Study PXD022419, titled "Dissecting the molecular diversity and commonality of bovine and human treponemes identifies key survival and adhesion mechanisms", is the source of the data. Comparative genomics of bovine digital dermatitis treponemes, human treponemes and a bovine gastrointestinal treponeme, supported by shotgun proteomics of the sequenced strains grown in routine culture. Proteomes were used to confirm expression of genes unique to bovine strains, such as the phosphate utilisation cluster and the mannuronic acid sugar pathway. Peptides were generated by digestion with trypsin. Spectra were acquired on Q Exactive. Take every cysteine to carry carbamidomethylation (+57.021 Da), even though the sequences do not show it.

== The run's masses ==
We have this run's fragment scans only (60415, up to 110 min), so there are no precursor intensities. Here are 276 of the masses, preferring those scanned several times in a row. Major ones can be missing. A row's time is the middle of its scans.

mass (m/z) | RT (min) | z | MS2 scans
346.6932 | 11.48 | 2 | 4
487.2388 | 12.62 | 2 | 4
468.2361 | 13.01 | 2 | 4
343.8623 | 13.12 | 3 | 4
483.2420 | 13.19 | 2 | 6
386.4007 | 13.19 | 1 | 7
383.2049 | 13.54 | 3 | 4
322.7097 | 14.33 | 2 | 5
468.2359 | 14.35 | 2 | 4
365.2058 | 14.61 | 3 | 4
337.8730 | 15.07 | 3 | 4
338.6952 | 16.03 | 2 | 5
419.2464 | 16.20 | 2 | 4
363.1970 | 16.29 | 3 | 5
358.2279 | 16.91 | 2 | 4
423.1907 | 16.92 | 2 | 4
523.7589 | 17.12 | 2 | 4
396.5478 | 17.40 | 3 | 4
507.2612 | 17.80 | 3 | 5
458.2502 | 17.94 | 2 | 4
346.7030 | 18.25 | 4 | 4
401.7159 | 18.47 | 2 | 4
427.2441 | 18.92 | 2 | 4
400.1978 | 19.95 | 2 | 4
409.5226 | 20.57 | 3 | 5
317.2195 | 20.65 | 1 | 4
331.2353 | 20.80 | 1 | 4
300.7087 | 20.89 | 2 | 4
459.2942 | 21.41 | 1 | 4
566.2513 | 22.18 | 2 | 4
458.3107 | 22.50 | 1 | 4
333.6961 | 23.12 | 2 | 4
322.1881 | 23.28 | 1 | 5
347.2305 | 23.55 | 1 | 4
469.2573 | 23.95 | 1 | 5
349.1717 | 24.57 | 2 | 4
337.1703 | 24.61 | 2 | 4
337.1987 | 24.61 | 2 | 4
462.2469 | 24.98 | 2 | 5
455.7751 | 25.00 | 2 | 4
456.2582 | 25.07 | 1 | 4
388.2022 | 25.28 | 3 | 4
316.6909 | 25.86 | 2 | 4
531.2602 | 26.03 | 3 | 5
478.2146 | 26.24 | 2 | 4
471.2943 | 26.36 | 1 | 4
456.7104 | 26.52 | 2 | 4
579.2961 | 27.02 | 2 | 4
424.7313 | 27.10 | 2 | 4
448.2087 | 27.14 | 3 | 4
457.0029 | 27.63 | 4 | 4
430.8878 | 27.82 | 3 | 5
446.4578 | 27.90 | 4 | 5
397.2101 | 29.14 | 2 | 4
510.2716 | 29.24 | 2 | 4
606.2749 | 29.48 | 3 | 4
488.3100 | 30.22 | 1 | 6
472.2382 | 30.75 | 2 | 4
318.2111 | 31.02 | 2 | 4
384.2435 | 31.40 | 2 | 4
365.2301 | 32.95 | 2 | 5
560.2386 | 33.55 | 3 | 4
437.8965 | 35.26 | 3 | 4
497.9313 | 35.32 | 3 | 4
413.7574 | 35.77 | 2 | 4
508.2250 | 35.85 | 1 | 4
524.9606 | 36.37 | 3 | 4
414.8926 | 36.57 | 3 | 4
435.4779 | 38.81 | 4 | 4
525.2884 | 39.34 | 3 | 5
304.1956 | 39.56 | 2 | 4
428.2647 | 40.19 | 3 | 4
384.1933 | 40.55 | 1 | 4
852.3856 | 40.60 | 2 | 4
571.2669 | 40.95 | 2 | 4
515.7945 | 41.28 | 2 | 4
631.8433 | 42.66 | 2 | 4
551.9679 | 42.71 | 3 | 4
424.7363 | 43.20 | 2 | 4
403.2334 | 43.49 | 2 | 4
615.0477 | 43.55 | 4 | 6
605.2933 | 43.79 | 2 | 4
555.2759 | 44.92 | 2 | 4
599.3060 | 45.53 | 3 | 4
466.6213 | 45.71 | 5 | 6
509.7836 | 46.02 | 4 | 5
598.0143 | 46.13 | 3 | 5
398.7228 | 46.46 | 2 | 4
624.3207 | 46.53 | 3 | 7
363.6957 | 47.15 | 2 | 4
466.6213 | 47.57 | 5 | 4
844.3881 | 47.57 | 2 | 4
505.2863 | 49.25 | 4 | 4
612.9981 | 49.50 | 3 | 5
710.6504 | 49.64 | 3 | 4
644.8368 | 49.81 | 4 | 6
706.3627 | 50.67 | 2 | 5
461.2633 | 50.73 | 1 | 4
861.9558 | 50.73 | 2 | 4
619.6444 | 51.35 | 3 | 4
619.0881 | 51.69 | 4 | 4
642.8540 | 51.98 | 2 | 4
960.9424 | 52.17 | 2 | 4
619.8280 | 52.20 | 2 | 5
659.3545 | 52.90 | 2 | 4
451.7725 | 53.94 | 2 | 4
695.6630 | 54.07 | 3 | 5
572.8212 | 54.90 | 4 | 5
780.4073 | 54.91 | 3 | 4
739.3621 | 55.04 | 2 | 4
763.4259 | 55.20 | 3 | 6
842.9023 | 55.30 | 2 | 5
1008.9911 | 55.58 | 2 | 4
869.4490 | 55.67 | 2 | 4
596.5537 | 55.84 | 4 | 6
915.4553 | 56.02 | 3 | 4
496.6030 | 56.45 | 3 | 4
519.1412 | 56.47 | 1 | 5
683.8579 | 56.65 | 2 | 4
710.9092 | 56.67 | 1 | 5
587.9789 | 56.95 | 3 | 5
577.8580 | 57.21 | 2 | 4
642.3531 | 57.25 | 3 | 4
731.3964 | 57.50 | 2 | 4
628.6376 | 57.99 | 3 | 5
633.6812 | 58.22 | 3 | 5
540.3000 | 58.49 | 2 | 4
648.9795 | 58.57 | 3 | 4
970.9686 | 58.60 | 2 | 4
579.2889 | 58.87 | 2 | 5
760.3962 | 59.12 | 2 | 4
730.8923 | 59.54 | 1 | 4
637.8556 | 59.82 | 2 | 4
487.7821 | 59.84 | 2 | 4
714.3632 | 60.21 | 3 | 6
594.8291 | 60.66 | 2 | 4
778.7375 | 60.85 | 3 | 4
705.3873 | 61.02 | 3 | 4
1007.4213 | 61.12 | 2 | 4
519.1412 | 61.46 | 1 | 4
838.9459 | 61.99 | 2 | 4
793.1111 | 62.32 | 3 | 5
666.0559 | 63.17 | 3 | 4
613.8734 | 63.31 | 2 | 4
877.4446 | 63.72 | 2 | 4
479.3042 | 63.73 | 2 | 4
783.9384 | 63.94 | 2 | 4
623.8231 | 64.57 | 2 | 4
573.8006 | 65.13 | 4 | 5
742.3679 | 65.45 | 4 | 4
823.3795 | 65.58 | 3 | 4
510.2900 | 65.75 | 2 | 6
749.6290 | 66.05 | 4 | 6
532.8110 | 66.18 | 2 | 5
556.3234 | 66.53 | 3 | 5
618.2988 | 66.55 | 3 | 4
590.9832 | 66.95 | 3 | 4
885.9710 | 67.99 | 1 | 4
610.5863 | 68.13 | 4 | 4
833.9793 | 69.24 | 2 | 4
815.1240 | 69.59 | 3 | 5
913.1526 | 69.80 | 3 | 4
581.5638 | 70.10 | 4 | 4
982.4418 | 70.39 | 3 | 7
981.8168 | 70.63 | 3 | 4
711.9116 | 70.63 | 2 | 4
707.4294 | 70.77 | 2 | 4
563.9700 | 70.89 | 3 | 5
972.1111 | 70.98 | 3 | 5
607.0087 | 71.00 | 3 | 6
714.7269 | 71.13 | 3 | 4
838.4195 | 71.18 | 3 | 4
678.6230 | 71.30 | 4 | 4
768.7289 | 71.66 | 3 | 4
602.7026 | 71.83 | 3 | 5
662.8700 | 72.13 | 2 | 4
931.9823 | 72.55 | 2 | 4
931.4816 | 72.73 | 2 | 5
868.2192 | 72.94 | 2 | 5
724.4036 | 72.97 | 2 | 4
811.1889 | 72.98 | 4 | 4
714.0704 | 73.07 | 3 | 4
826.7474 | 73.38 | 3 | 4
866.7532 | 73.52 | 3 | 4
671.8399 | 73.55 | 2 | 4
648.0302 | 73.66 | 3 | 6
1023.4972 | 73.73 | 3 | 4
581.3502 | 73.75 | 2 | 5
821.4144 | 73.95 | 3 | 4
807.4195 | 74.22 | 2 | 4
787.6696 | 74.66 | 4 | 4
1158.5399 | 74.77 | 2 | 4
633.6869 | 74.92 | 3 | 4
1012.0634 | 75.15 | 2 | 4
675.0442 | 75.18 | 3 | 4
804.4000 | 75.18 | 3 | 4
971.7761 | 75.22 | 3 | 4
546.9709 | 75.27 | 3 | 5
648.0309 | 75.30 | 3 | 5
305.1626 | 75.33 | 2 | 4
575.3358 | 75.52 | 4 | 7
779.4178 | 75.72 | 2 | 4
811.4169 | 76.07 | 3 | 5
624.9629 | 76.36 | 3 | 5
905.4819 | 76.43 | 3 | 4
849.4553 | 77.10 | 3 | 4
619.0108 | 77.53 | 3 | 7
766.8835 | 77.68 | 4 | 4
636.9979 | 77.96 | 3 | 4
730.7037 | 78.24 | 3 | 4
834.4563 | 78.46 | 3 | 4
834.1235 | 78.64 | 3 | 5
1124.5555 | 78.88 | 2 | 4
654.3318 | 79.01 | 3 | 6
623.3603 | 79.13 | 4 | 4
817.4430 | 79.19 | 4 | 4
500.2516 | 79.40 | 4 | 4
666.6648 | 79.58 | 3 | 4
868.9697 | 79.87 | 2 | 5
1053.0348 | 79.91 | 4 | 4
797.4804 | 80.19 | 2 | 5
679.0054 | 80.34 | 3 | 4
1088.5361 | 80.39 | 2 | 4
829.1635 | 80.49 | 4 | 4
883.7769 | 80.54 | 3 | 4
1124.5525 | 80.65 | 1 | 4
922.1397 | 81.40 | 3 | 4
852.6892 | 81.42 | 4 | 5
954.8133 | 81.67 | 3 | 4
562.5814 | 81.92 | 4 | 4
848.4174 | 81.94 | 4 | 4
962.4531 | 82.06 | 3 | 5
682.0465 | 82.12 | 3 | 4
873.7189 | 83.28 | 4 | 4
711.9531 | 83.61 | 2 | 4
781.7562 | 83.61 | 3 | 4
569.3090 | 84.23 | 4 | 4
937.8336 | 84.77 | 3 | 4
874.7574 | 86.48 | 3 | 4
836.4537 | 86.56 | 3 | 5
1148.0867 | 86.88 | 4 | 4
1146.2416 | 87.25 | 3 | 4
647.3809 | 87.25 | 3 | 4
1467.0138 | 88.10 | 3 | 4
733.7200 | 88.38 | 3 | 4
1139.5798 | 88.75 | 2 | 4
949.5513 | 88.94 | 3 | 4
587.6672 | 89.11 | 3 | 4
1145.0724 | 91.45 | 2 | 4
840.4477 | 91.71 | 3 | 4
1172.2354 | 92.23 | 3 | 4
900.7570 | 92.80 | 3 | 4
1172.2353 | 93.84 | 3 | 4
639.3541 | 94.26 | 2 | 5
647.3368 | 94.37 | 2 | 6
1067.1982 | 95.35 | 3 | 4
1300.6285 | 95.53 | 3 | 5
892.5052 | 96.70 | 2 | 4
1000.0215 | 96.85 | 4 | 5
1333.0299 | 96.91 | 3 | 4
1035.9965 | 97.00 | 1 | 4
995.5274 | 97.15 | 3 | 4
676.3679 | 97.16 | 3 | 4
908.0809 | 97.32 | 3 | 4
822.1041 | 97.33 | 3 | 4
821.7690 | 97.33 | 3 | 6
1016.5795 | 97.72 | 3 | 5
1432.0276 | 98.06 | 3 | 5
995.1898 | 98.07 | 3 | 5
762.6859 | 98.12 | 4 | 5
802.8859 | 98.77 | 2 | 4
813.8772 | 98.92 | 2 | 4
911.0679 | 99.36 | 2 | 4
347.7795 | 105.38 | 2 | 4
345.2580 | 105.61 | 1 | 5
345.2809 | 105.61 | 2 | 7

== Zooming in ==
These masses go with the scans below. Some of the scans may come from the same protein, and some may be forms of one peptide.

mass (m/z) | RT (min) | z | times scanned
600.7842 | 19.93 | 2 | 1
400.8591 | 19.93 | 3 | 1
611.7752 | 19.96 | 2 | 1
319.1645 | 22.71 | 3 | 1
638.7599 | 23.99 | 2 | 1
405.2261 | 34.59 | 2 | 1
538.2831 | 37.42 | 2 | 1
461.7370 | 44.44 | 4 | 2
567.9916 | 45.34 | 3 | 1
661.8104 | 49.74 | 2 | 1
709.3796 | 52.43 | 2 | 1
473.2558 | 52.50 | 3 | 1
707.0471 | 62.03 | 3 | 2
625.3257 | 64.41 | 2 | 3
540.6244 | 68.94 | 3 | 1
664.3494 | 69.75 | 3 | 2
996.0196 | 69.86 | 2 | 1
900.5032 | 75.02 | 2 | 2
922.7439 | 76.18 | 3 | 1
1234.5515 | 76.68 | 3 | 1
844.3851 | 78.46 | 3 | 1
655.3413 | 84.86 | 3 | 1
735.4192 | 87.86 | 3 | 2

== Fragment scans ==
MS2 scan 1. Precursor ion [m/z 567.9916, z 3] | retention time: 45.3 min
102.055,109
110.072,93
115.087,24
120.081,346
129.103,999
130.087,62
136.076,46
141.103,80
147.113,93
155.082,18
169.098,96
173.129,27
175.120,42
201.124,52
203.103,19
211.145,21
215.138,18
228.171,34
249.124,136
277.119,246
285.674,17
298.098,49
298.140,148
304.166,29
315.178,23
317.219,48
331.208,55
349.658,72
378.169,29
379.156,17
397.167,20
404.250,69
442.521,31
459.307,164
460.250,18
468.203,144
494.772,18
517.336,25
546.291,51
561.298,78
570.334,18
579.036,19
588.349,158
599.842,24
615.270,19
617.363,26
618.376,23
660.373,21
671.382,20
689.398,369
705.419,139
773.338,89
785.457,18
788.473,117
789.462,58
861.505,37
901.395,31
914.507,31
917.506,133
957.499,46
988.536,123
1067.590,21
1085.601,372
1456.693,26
Fragment annotation: y1 (147.11), y4 (459.31), y5 (588.35), y6 (689.40), y7 (788.47), y8 (917.51), y9 (988.54), y9++ (494.77), y10 (1085.60), y11++ (599.84), b2 (228.17), b5 (617.36), b7 (785.46), b8 (914.51), y1-H2O (129.10), y1-NH3 (130.09), y5-H2O (570.33), y5-H2O++ (285.67), y6-H2O (671.38), y10-H2O (1067.59), b2-NH3 (211.15), internal PAE (298.14), immonium E (102.06), immonium F (120.08)
Top candidate: VKFELPAEVTEGVRK
Conf.: secure
Other possibilities: none
Probably co-isolated: HCVAFTGAGVSTLSGIK/3 at m/z 568.96, with b2 (298.10), y3 (317.22), b3 (397.17), y4 (404.25), b4 (468.20), y5 (517.34), b5 (615.27), y7 (705.42), b7 (773.34), y9 (861.51)

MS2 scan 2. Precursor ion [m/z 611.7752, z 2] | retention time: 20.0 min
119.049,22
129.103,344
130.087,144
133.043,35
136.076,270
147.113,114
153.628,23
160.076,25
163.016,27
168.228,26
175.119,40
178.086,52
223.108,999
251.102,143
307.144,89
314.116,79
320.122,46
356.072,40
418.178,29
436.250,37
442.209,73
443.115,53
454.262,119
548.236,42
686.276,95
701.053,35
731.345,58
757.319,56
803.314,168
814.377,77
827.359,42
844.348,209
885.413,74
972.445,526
Fragment annotation: y1 (147.11), y2 (307.14), y5 (686.28), y6 (814.38), y7 (885.41), y8 (972.45), b2 (251.10), b7 (803.31), y1-H2O (129.10), y1-NH3 (130.09), b3-H2O (320.12), a2 (223.11), immonium C(cam) (133.04), immonium Y (136.08)
Top candidate: SYSAKEDICK, carrying a sodium ion in place of a proton (+21.982 Da) at an undetermined site
Conf.: probable
Other possibilities: none

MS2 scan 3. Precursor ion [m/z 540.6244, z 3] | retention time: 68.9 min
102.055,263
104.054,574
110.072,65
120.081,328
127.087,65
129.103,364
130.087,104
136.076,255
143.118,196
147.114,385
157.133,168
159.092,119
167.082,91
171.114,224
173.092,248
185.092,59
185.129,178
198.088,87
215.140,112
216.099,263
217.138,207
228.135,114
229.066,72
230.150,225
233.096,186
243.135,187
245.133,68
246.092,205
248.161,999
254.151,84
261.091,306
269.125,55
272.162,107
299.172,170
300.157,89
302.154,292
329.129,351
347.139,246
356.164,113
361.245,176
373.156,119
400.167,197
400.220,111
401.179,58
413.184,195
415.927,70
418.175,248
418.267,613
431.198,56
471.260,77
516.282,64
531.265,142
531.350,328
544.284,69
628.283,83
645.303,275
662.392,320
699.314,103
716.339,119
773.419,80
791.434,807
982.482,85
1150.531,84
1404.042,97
Fragment annotation: y1 (147.11), y2 (248.16), y3 (361.25), y4 (418.27), y5 (531.35), y6 (662.39), y7 (791.43), b2 (246.09), b3 (347.14), b4 (418.18), b5 (531.27), b6 (645.30), b7 (716.34), y1-H2O (129.10), y1-NH3 (130.09), y2-H2O (230.15), y7-H2O (773.42), b2-NH3 (229.07), b3-H2O (329.13), b4-H2O (400.17), b6-NH3 (628.28), b7-NH3 (699.31), internal LG-CO (143.12), internal AI-CO (157.13), internal LG (171.11), internal TA (173.09), internal AI (185.13), internal NT-H2O (198.09), internal IT (215.14), internal NT (216.10), internal ML-CO (217.14), internal IN (228.14), internal EM-CO (233.10), internal IE (243.14), internal ML (245.13), internal GIT-H2O (254.15), internal EM (261.09), internal GIT (272.16), internal AIN (299.17), internal MLG (302.15), internal NTAI (400.22), internal EMLG (431.20), immonium E (102.06), immonium M (104.05)
Top candidate: MNTAINAIEMLGITK
Conf.: secure
Other possibilities: none

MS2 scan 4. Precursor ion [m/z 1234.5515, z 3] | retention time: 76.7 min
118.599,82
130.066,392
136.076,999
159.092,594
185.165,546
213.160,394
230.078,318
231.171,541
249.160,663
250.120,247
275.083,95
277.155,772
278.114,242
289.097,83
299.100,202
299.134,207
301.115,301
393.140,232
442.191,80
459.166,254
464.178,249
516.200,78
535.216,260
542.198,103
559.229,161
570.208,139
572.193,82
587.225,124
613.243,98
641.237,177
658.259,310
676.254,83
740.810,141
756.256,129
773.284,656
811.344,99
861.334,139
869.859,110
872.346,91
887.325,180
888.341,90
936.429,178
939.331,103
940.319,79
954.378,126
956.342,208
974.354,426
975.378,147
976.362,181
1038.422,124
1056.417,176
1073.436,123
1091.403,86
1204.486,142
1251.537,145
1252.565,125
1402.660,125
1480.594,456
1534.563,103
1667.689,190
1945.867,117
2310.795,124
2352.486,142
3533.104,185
Fragment annotation: y2 (231.17), y14 (1402.66), b2 (277.16), b7 (936.43), b9 (1251.54), b11 (1480.59), b11++ (740.81), y2-H2O (213.16), a2 (249.16), internal CGA (289.10), internal PSN (299.13), internal ADN (301.12), internal DNY (393.14), internal PSNC (459.17), internal ADNY (464.18), internal PSNCGA (587.23), immonium Y (136.08), immonium W (159.09)
Top candidate: YLIDDCRWENDWAADNYVPSNCGAADNSVVIV
Conf.: uncertain
Other possibilities: none

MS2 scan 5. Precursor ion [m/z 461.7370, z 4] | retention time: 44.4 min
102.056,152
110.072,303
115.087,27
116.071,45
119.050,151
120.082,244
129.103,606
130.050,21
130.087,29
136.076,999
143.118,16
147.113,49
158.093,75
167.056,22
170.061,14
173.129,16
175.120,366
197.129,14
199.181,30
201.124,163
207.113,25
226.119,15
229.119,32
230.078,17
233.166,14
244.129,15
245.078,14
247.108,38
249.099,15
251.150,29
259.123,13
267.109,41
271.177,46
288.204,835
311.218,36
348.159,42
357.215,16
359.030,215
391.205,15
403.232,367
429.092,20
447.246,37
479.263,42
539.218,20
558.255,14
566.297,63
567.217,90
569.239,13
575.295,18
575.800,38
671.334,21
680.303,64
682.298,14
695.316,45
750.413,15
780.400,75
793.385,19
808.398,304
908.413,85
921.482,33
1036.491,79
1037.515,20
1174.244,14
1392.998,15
Fragment annotation: y1 (175.12), y2 (288.20), y3 (403.23), y4 (566.30), b3 (357.22), b6 (671.33), b7 (808.40), b8 (921.48), b10++ (575.30), y1-NH3 (158.09), y2-NH3 (271.18), a7 (780.40), internal ID-CO (201.12), internal ID (229.12), internal DN (230.08), internal KD (244.13), internal DE (245.08), internal EH-H2O (249.10), internal HL (251.15), internal EH (267.11), internal HLID (479.26), immonium E (102.06), immonium H (110.07), immonium Y (136.08)
Top candidate: IKDNAEHLIDEYDIR
Conf.: secure
Other possibilities: none

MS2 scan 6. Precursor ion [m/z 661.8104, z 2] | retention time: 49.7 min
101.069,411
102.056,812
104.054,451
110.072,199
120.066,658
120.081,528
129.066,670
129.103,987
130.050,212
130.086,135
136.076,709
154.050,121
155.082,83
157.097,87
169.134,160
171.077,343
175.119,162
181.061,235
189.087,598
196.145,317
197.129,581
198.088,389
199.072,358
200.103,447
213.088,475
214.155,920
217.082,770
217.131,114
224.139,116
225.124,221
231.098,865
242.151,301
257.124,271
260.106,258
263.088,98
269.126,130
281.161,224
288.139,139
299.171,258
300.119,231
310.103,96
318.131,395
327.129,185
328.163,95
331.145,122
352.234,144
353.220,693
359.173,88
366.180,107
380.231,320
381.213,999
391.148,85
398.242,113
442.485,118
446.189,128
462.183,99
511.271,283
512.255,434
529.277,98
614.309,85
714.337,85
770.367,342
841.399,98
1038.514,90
Fragment annotation: y1 (120.07), b2 (242.15), b3 (299.17), b4 (398.24), b5 (529.28), y1-H2O (102.06), y2-H2O (231.10), y3-H2O (318.13), y4-H2O (446.19), b2-H2O (224.14), b2-NH3 (225.12), b3-H2O (281.16), b4-H2O (380.23), b4-NH3 (381.21), b5-H2O (511.27), b5-NH3 (512.26), b7-NH3 (714.34), b8-H2O (770.37), b9-H2O (841.40), a2 (214.16), internal AGA (200.10), internal GAQ (257.12), internal MAG (260.11), internal GVM (288.14), internal AGAQ (328.16), internal MAGA (331.15), internal MMAG (391.15), immonium M (104.05)
Top candidate: QIGVMMAGAQSET
Conf.: probable
Other possibilities: none

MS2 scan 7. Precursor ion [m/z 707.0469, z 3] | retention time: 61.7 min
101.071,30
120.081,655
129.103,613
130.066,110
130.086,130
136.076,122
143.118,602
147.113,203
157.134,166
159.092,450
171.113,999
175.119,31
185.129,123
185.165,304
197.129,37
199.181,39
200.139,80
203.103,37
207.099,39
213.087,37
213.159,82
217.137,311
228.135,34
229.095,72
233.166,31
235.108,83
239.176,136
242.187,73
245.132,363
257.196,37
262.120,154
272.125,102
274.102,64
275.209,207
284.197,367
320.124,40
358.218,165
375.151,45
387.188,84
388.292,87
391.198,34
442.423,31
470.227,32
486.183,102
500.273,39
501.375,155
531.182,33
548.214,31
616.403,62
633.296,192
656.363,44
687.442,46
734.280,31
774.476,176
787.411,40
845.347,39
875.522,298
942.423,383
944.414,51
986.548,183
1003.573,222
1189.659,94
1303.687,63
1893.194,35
Fragment annotation: y1 (147.11), y2 (275.21), y3 (388.29), y4 (501.38), y5 (616.40), y6 (687.44), y7 (774.48), y8 (875.52), y9 (1003.57), y10 (1189.66), b2 (171.11), b3 (284.20), y1-H2O (129.10), y1-NH3 (130.09), y2-H2O (257.20), y9-NH3 (986.55), a2 (143.12), internal AL-CO (157.13), internal AL (185.13), internal LV-CO (185.17), internal LV (213.16), internal NN (229.10), internal LK (242.19), internal FN (262.12), internal VGD (272.13), internal SAD (274.10), internal GDF (320.12), internal TSAD (375.15), internal SADL (387.19), immonium Q (101.07), immonium F (120.08), immonium W (159.09)
Top candidate: VALVGDFNNWQTSADLLKK
Conf.: secure
Other possibilities: none

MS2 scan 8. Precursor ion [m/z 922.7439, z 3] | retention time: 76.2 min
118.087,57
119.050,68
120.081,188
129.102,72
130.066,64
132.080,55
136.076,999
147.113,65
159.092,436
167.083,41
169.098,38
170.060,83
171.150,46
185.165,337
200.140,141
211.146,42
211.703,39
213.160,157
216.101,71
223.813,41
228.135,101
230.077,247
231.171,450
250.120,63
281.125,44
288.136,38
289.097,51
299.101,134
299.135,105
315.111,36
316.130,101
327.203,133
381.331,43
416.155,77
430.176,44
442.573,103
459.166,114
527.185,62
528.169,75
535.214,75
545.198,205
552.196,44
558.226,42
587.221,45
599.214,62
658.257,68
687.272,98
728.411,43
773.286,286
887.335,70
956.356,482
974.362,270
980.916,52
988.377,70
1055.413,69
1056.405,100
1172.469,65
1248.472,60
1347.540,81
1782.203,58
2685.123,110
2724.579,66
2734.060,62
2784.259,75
Fragment annotation: y1 (118.09), y2 (231.17), b2 (316.13), b3 (430.18), b4 (545.20), b8 (988.38), y2-H2O (213.16), b4-H2O (527.19), b4-NH3 (528.17), b10-NH3 (1248.47), b11-NH3 (1347.54), a2 (288.14), internal PSN-H2O (281.13), internal CGA (289.10), internal PSN (299.14), internal NDW (416.16), internal PSNC (459.17), internal PSNCGA (587.22), immonium Y (136.08), immonium W (159.09)
Top candidate: WENDWAADNYVPSNCGAADNSVVIV
Conf.: probable
Other possibilities: none

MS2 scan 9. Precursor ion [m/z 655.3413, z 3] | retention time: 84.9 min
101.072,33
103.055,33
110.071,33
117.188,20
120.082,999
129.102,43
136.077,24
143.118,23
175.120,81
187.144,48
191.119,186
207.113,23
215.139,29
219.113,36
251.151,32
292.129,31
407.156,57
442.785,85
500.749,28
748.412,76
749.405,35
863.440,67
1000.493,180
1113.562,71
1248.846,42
Fragment annotation: no assignments
Top candidate: unassigned

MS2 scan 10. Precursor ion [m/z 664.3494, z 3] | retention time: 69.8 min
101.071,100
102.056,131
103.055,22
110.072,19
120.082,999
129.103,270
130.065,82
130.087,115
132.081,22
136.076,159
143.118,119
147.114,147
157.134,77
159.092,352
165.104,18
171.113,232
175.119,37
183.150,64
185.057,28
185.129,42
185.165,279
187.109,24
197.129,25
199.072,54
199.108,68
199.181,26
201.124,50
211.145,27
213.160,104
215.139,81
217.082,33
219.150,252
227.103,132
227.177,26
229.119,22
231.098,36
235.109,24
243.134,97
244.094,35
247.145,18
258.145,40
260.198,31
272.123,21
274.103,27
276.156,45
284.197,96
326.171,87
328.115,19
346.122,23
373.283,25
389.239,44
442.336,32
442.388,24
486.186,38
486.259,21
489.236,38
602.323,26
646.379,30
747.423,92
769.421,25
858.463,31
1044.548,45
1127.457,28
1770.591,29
Against scan 7, this peptide measures about 128.09 Da lighter. The peaks in common include that scan's b2, b3 and y1. Shifted by that mass: scan 7's y3 to 260.20 (y2 here), y4 to 373.28 (y3 here), y7 to 646.38 (y6 here), y8 to 747.42 (y7 here).
Fragment annotation: y1 (147.11), y2 (260.20), y3 (373.28), y6 (646.38), y7 (747.42), b2 (171.11), b3 (284.20), y1-H2O (129.10), y1-NH3 (130.09), y8-NH3 (858.46), y9-NH3 (1044.55), a2 (143.12), internal AL-CO (157.13), internal AL (185.13), internal LV-CO (185.17), internal LL-CO (199.18), internal DL-CO (201.12), internal LV (213.16), internal LL (227.18), internal DL (229.12), internal VGD (272.12), internal SAD (274.10), immonium Q (101.07), immonium F (120.08), immonium W (159.09)
Top candidate: VALVGDFNNWQTSADLLK
Conf.: probable
Other possibilities: none

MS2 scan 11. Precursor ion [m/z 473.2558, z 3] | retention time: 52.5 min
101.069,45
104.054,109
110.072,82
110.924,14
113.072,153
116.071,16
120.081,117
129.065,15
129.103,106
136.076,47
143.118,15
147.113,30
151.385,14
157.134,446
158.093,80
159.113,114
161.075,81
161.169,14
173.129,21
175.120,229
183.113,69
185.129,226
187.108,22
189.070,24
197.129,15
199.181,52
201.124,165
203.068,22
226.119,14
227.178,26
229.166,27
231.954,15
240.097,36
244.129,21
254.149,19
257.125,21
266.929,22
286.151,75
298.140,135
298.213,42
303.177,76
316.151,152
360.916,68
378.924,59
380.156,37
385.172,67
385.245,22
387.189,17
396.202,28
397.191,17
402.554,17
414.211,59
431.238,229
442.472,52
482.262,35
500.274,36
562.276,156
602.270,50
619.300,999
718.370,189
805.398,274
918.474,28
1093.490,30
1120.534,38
Fragment annotation: y1 (175.12), y2 (303.18), y3 (431.24), y4 (562.28), y5 (619.30), y6 (718.37), y7 (805.40), y8 (918.47), y10 (1120.53), b2 (185.13), b3 (298.21), b4 (385.25), b5 (500.27), y1-NH3 (158.09), y2-NH3 (286.15), y3-NH3 (414.21), y5-NH3 (602.27), b5-H2O (482.26), a2 (157.13), internal SV-CO (159.11), internal GM-CO (161.08), internal IS-CO (173.13), internal IS-H2O (183.11), internal SV (187.11), internal GM (189.07), internal LI-CO (199.18), internal IS (201.12), internal SD (203.07), internal SVG-H2O (226.12), internal LI (227.18), internal SVG (244.13), internal QQ (257.13), internal ISD-H2O (298.14), internal ISD (316.15), immonium M (104.05)
Top candidate: ALISDISVGMQQR
Conf.: secure
Other possibilities: none

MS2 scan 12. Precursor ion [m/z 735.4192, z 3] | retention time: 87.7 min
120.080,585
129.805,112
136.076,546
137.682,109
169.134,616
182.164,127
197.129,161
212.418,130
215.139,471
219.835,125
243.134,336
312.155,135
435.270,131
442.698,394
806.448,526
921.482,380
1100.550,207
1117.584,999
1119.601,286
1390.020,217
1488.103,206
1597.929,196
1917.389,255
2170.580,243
Fragment annotation: y3 (435.27), y7 (806.45), y8 (921.48), y10 (1117.58), b2 (243.13), a2 (215.14), internal PV-CO (169.13), internal PV (197.13), internal PVD (312.16), immonium F (120.08), immonium Y (136.08)
Top candidate: ELIYAITGLLPVDSGNIFLR
Conf.: probable
Other possibilities: none

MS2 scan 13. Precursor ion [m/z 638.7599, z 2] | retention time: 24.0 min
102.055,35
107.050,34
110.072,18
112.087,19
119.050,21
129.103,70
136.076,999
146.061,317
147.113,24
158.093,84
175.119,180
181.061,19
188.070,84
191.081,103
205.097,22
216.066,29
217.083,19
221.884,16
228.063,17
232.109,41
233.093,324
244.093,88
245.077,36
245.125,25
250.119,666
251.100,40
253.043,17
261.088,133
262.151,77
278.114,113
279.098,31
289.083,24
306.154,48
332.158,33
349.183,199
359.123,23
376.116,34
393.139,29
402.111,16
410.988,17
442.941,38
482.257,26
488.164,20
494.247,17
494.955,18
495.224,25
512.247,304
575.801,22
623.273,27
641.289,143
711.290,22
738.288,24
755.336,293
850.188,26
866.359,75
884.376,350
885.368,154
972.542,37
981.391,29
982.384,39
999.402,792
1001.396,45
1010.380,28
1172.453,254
Fragment annotation: y1 (175.12), y2 (262.15), y3 (349.18), y4 (512.25), y5 (641.29), y6 (755.34), y7 (884.38), y8 (999.40), b2 (278.11), b3 (393.14), y1-NH3 (158.09), y2-NH3 (245.13), y3-NH3 (332.16), y4-NH3 (495.22), y5-H2O (623.27), y7-H2O (866.36), y8-H2O (981.39), y8-NH3 (982.38), b2-NH3 (261.09), b3-NH3 (376.12), a2 (250.12), internal DE-CO (217.08), internal EN (244.09), internal DE (245.08), internal YD (279.10), internal DEN (359.12), internal DENE (488.16), immonium E (102.06), immonium R-NH3 (112.09), immonium Y (136.08)
Top candidate: NYDENEYSSR
Conf.: secure
Other possibilities: none

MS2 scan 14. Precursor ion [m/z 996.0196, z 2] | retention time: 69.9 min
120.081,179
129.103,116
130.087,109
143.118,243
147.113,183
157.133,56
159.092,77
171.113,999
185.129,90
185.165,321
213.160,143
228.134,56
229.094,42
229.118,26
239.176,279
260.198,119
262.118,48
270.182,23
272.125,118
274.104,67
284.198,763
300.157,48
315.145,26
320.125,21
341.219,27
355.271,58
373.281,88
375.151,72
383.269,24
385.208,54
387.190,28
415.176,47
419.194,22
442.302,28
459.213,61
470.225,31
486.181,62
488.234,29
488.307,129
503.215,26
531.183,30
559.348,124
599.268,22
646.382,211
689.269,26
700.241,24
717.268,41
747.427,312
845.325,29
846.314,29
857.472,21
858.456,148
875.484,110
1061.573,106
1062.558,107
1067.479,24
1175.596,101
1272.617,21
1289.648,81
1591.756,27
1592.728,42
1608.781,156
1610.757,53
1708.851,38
The same neutral mass as scan 10, in a different charge state and at about the same time. The peaks in common include that scan's b2, b3, y1, y2, y3, y6 and y7.
Fragment annotation: y1 (147.11), y2 (260.20), y3 (373.28), y4 (488.31), y5 (559.35), y6 (646.38), y7 (747.43), y8 (875.48), y9 (1061.57), y10 (1175.60), y11 (1289.65), y14 (1608.78), b2 (171.11), b3 (284.20), b4 (383.27), y1-H2O (129.10), y1-NH3 (130.09), y3-H2O (355.27), y8-H2O (857.47), y8-NH3 (858.46), y11-NH3 (1272.62), y14-NH3 (1591.76), a2 (143.12), internal AL-CO (157.13), internal AL (185.13), internal LV-CO (185.17), internal LV (213.16), internal NN (229.09), internal DL (229.12), internal FN (262.12), internal LVG (270.18), internal VGD (272.13), internal SAD (274.10), internal ADL (300.16), internal WQ (315.15), internal GDF (320.13), internal ALVG (341.22), internal TSAD (375.15), internal LVGD (385.21), internal SADL (387.19), internal NNW (415.18), internal VGDF (419.19), immonium F (120.08), immonium W (159.09)
Top candidate: VALVGDFNNWQTSADLLK
Conf.: secure
Other possibilities: none

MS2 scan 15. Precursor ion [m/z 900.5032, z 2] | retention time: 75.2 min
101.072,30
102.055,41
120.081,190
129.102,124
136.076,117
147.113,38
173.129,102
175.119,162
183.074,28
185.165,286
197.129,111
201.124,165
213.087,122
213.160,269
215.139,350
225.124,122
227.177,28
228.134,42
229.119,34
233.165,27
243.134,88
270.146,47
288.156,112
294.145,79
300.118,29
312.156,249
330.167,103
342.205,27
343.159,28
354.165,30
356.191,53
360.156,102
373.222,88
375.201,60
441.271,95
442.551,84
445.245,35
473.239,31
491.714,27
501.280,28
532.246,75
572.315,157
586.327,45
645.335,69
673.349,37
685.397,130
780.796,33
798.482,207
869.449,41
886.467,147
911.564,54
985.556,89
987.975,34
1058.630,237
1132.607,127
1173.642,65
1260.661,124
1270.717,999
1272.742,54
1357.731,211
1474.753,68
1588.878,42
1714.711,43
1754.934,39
Fragment annotation: y1 (175.12), y3 (373.22), y4 (501.28), y5 (572.32), y6 (685.40), y7 (798.48), y8 (911.56), y9 (1058.63), y10 (1173.64), y11 (1270.72), y12 (1357.73), b2 (243.13), b3 (330.17), y3-NH3 (356.19), b2-H2O (225.12), b3-H2O (312.16), a1 (102.06), a2 (215.14), internal IS-CO (173.13), internal IS (201.12), internal PD (213.09), internal LL (227.18), internal SLS-H2O (270.15), internal SLS (288.16), internal SPD (300.12), internal PDF (360.16), internal PDFL (473.24), internal PDFLL (586.33), immonium Q (101.07), immonium F (120.08)
Top candidate: EISLSPDFLLIAQPTR
Conf.: secure
Other possibilities: none
Probably co-isolated: VIIDVQFVQLLGGNER/2 at m/z 900.50, with b2 (213.16), b4 (441.27), y5 (532.25), y6 (645.34), y10 (1132.61), y11 (1260.66)

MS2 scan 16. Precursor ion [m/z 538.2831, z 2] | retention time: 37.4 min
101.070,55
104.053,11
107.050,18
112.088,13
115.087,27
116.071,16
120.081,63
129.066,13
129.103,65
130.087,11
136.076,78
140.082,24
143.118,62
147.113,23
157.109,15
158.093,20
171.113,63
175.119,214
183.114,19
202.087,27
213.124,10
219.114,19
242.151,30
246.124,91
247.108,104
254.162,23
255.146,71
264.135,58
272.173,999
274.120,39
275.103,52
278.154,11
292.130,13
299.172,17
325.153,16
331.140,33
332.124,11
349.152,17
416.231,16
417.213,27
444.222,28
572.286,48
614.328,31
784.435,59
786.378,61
Fragment annotation: y1 (175.12), y2 (272.17), y5 (614.33), y7 (784.44), b2 (292.13), b3 (349.15), y1-H2O (157.11), y1-NH3 (158.09), y2-H2O (254.16), y2-NH3 (255.15), b2-H2O (274.12), b2-NH3 (275.10), b3-H2O (331.14), b3-NH3 (332.12), b4-H2O (444.22), b5-H2O (572.29), b7-H2O (786.38), a1 (101.07), a2 (264.14), internal GL-CO (143.12), internal GL (171.11), internal LQ (242.15), internal GLQ (299.17), immonium R-NH3 (112.09), immonium Y (136.08)
Top candidate: QYGLQVDPR
Conf.: secure
Other possibilities: none

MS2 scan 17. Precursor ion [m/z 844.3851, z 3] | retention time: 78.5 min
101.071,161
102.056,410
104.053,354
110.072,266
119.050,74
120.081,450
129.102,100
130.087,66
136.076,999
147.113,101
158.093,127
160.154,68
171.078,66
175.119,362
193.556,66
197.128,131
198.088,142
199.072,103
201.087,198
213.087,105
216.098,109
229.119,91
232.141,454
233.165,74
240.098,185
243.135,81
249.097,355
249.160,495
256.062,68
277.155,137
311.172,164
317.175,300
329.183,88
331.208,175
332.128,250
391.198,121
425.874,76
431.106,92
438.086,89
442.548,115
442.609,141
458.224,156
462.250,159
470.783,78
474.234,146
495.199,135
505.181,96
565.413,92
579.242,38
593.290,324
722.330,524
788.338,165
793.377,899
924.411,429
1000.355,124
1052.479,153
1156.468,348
Fragment annotation: y1 (175.12), y2 (232.14), y3 (331.21), y4 (462.25), y5 (593.29), y6 (722.33), y7 (793.38), y8 (924.41), y9 (1052.48), b2 (277.16), b3 (391.20), y1-NH3 (158.09), b4-H2O (474.23), a2 (249.16), internal NT-H2O (198.09), internal AE (201.09), internal NT (216.10), internal EV (229.12), internal IE (243.14), internal INT-H2O (311.17), internal INT (329.18), internal MAE (332.13), internal NTIE (458.22), immonium Q (101.07), immonium E (102.06), immonium M (104.05), immonium Y (136.08)
Top candidate: YINTIEVAETSEEQMAEMMVGR
Conf.: probable
Other possibilities: none

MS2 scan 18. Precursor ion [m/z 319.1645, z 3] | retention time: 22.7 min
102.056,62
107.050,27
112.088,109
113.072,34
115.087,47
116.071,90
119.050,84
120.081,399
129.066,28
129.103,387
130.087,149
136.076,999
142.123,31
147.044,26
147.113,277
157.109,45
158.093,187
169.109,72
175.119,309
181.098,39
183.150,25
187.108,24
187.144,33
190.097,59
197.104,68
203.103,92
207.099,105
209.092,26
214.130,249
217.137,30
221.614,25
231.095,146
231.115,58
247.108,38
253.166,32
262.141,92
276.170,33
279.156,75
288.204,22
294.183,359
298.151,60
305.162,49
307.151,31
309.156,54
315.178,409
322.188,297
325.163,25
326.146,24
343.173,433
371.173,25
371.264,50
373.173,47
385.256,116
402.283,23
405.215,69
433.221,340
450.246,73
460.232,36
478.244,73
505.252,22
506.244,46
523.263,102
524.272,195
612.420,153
Fragment annotation: y1 (175.12), y2 (322.19), y3 (450.25), b2 (214.13), b3 (343.17), y1-H2O (157.11), y1-NH3 (158.09), y2-NH3 (305.16), y3-NH3 (433.22), b2-NH3 (197.10), b3-H2O (325.16), b3-NH3 (326.15), a3 (315.18), p++ (478.24), immonium E (102.06), immonium R-NH3 (112.09), immonium F (120.08), immonium Y (136.08)
Top candidate: RGEYQFR
Conf.: secure
Other possibilities: none

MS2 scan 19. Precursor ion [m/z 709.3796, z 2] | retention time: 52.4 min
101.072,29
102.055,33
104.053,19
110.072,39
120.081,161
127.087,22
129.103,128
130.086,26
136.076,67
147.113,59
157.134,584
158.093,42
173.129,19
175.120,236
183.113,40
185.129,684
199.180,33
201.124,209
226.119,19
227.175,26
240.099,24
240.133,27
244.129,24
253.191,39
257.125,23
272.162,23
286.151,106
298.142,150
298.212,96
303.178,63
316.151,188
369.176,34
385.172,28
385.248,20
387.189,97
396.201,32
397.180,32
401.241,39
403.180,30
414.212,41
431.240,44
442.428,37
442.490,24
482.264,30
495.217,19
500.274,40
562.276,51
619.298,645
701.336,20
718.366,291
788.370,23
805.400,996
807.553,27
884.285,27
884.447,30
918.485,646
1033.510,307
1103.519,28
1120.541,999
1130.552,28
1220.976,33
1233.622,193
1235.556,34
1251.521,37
The same neutral mass as scan 11, in a different charge state and at about the same time. Shared peaks include that scan's y2, y3, y4, y5, y6, y7, y8 and y10.
Fragment annotation: y1 (175.12), y2 (303.18), y3 (431.24), y4 (562.28), y5 (619.30), y6 (718.37), y7 (805.40), y8 (918.49), y9 (1033.51), y10 (1120.54), y11 (1233.62), b2 (185.13), b3 (298.21), b4 (385.25), b5 (500.27), y1-NH3 (158.09), y2-NH3 (286.15), y3-NH3 (414.21), y6-NH3 (701.34), y7-NH3 (788.37), y10-NH3 (1103.52), b5-H2O (482.26), a2 (157.13), internal IS-CO (173.13), internal IS-H2O (183.11), internal LI-CO (199.18), internal IS (201.12), internal SVG-H2O (226.12), internal LI (227.18), internal SVG (244.13), internal QQ (257.13), internal ISD-H2O (298.14), internal ISD (316.15), immonium Q (101.07), immonium M (104.05)
Top candidate: ALISDISVGMQQR
Conf.: secure
Other possibilities: none

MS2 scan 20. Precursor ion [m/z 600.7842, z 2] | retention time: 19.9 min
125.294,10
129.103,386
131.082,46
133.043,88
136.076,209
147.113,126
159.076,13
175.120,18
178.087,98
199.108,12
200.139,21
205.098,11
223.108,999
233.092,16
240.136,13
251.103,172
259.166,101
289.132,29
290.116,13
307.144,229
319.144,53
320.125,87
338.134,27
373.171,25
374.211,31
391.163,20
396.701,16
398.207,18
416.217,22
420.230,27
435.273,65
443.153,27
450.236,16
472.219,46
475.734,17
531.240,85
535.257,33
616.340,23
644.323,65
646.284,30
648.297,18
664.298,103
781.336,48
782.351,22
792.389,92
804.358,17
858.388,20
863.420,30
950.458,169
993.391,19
Compared with scan 2, the neutral mass is about 21.98 Da lighter. The peaks in common include scan 2's b2, y1 and y2. Shifted by that mass: scan 2's b7 to 781.34, y5 to 664.30, y6 to 792.39, y7 to 863.42, y8 to 950.46.
Fragment annotation: y1 (147.11), y2 (307.14), y3 (420.23), y4 (535.26), y5 (664.30), y6 (792.39), y6++ (396.70), y7 (863.42), y8 (950.46), y8++ (475.73), b2 (251.10), b3 (338.13), b7 (781.34), y1-H2O (129.10), y2-H2O (289.13), y2-NH3 (290.12), y5-H2O (646.28), b2-H2O (233.09), b3-H2O (320.13), b4-H2O (391.16), b6-H2O (648.30), a2 (223.11), internal SA-CO (131.08), internal SA (159.08), internal AK (200.14), internal KED (373.17), internal SAKE (416.22), internal YSAK (450.24), immonium C(cam) (133.04), immonium Y (136.08)
Top candidate: SYSAKEDICK
Conf.: secure
Other possibilities: none

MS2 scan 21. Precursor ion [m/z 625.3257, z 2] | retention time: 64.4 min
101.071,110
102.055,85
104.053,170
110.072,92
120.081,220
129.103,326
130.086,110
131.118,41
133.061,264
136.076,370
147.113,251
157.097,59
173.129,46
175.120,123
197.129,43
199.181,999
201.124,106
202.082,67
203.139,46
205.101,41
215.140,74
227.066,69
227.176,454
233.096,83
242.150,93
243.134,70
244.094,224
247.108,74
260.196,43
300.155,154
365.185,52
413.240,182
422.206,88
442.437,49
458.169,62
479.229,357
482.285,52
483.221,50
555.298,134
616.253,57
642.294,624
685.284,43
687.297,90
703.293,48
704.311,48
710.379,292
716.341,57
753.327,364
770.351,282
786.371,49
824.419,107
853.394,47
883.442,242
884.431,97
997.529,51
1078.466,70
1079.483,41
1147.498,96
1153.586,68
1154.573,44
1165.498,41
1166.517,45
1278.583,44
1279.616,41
Fragment annotation: no assignments
Top candidate: not identified
Part of the spectrum fits: IIADIYDKDAADSIIIQYGGSMK/4 at m/z 625.82, with y1 (147.11), b2 (227.18), y3 (365.19), b4 (413.24), y4 (422.21), y5 (479.23), y6 (642.29), y7 (770.35)

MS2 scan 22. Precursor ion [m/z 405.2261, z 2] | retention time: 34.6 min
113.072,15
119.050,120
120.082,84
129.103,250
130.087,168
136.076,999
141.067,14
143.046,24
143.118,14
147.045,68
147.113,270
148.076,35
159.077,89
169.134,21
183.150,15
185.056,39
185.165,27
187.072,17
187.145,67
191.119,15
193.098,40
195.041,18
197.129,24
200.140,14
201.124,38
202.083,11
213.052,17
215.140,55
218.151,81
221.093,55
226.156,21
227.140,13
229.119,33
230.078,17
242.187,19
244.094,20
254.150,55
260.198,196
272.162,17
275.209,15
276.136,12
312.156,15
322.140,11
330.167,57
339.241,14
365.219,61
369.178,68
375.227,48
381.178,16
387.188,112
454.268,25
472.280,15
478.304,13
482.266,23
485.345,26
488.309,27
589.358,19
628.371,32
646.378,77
Fragment annotation: y1 (147.11), y2 (260.20), y3 (375.23), y4 (488.31), y5 (589.36), y6 (646.38), b2 (221.09), b3 (322.14), y1-H2O (129.10), y1-NH3 (130.09), y2-H2O (242.19), y6-H2O (628.37), a2 (193.10), internal GT-H2O (141.07), internal GT (159.08), internal TL-CO (187.15), internal TL-H2O (197.13), internal LD-CO (201.12), internal TL (215.14), internal LD (229.12), internal GTL-H2O (254.15), internal GTL (272.16), internal TLD-H2O (312.16), internal TLD (330.17), internal GTLD (387.19), immonium Y (136.08)
Top candidate: YGTLDIK
Conf.: secure
Other possibilities: none

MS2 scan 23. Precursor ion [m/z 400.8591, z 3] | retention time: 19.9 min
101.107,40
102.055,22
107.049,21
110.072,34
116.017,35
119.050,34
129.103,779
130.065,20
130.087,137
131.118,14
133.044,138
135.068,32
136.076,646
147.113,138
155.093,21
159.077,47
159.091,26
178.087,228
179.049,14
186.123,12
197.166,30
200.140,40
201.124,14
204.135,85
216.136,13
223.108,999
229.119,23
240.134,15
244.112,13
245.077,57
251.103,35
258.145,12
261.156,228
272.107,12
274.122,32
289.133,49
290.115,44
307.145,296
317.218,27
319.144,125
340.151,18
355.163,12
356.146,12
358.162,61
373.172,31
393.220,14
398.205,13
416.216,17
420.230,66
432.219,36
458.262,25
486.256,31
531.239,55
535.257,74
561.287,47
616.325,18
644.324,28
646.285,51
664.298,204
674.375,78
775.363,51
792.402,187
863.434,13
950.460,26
The same neutral mass as scan 20, at another charge and at about the same time. Shared peaks include scan 20's y1, y2, y3, y4, y5, y6, y7 and y8.
Fragment annotation: y1 (147.11), y2 (307.15), y3 (420.23), y4 (535.26), y5 (664.30), y6 (792.40), y7 (863.43), y7++ (432.22), y8 (950.46), b2 (251.10), y1-H2O (129.10), y1-NH3 (130.09), y2-H2O (289.13), y2-NH3 (290.12), y5-H2O (646.29), y6-NH3 (775.36), a2 (223.11), internal SA (159.08), internal AK (200.14), internal DI-CO (201.12), internal DI (229.12), internal KE-H2O (240.13), internal ED (245.08), internal KE (258.15), internal IC (274.12), internal EDI-H2O (340.15), internal KED-H2O (355.16), internal EDI (358.16), internal KED (373.17), internal SAKE (416.22), immonium K (101.11), immonium E (102.06), immonium C(cam) (133.04), immonium Y (136.08)
Top candidate: SYSAKEDICK
Conf.: secure
Other possibilities: none
Probably co-isolated: KLDELGK/2 at m/z 401.74, with y2 (204.14), y3 (317.22), b4 (486.26), y5 (561.29), y6 (674.38)

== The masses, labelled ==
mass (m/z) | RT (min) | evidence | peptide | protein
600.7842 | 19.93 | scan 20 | SYSAKEDICK | Glycoside hydrolase (A0A0B7GQ98)
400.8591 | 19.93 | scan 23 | SYSAKEDICK | Glycoside hydrolase (A0A0B7GQ98)
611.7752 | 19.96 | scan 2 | SYSAKEDICK plus a sodium ion in place of a proton (+21.982 Da), site not determined | Glycoside hydrolase (A0A0B7GQ98)
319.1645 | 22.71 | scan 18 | RGEYQFR | Glycoside hydrolase (A0A0B7GQ98)
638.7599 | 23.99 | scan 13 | NYDENEYSSR | yufO
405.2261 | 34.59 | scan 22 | YGTLDIK | yufO
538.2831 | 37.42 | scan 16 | QYGLQVDPR | yufO
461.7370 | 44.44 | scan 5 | IKDNAEHLIDEYDIR | yufO
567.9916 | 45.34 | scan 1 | VKFELPAEVTEGVRK | Glycoside hydrolase (A0A0B7GQ98)
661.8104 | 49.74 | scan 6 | QIGVMMAGAQSET | yufO
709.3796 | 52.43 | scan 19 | ALISDISVGMQQR | yufO
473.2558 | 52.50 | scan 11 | ALISDISVGMQQR | yufO
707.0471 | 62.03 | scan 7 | VALVGDFNNWQTSADLLKK | Glycoside hydrolase (A0A0B7GQ98)
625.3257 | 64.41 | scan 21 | not assigned | -
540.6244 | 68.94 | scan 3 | MNTAINAIEMLGITK | yufO
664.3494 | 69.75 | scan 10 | VALVGDFNNWQTSADLLK | Glycoside hydrolase (A0A0B7GQ98)
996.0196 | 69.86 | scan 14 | VALVGDFNNWQTSADLLK | Glycoside hydrolase (A0A0B7GQ98)
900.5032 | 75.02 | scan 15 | EISLSPDFLLIAQPTR | yufO
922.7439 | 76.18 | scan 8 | WENDWAADNYVPSNCGAADNSVVIV | Glycoside hydrolase (A0A0B7GQ98)
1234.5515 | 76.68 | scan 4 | YLIDDCRWENDWAADNYVPSNCGAADNSVVIV (uncertain) | Glycoside hydrolase (A0A0B7GQ98), if the peptide is right
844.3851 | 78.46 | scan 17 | YINTIEVAETSEEQMAEMMVGR | yufO
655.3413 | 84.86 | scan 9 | not assigned | -
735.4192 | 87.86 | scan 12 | ELIYAITGLLPVDSGNIFLR | yufO

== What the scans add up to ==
- Scans 1, 2, 7, 8, 10, 14, 18, 20 and 23: 6 peptides of Glycoside hydrolase (FUT82_05255, A0A0B7GQ98, Treponema phagedenis). These scans cover residues 6-49, 63-69 and 77-101 of its 101 residues. Scan 4 may belong here too.
- Scans 3, 5, 6, 11, 12, 13, 15, 16, 17, 19 and 22: 10 peptides of ABC transporter ATP-binding protein (yufO, A0A0B7GZ56, Treponema phagedenis). These scans cover residues 1-15, 113-119, 131-152, 222-243, 302-321, 364-373, 382-396, 422-437 and 499-511 of its 511 residues.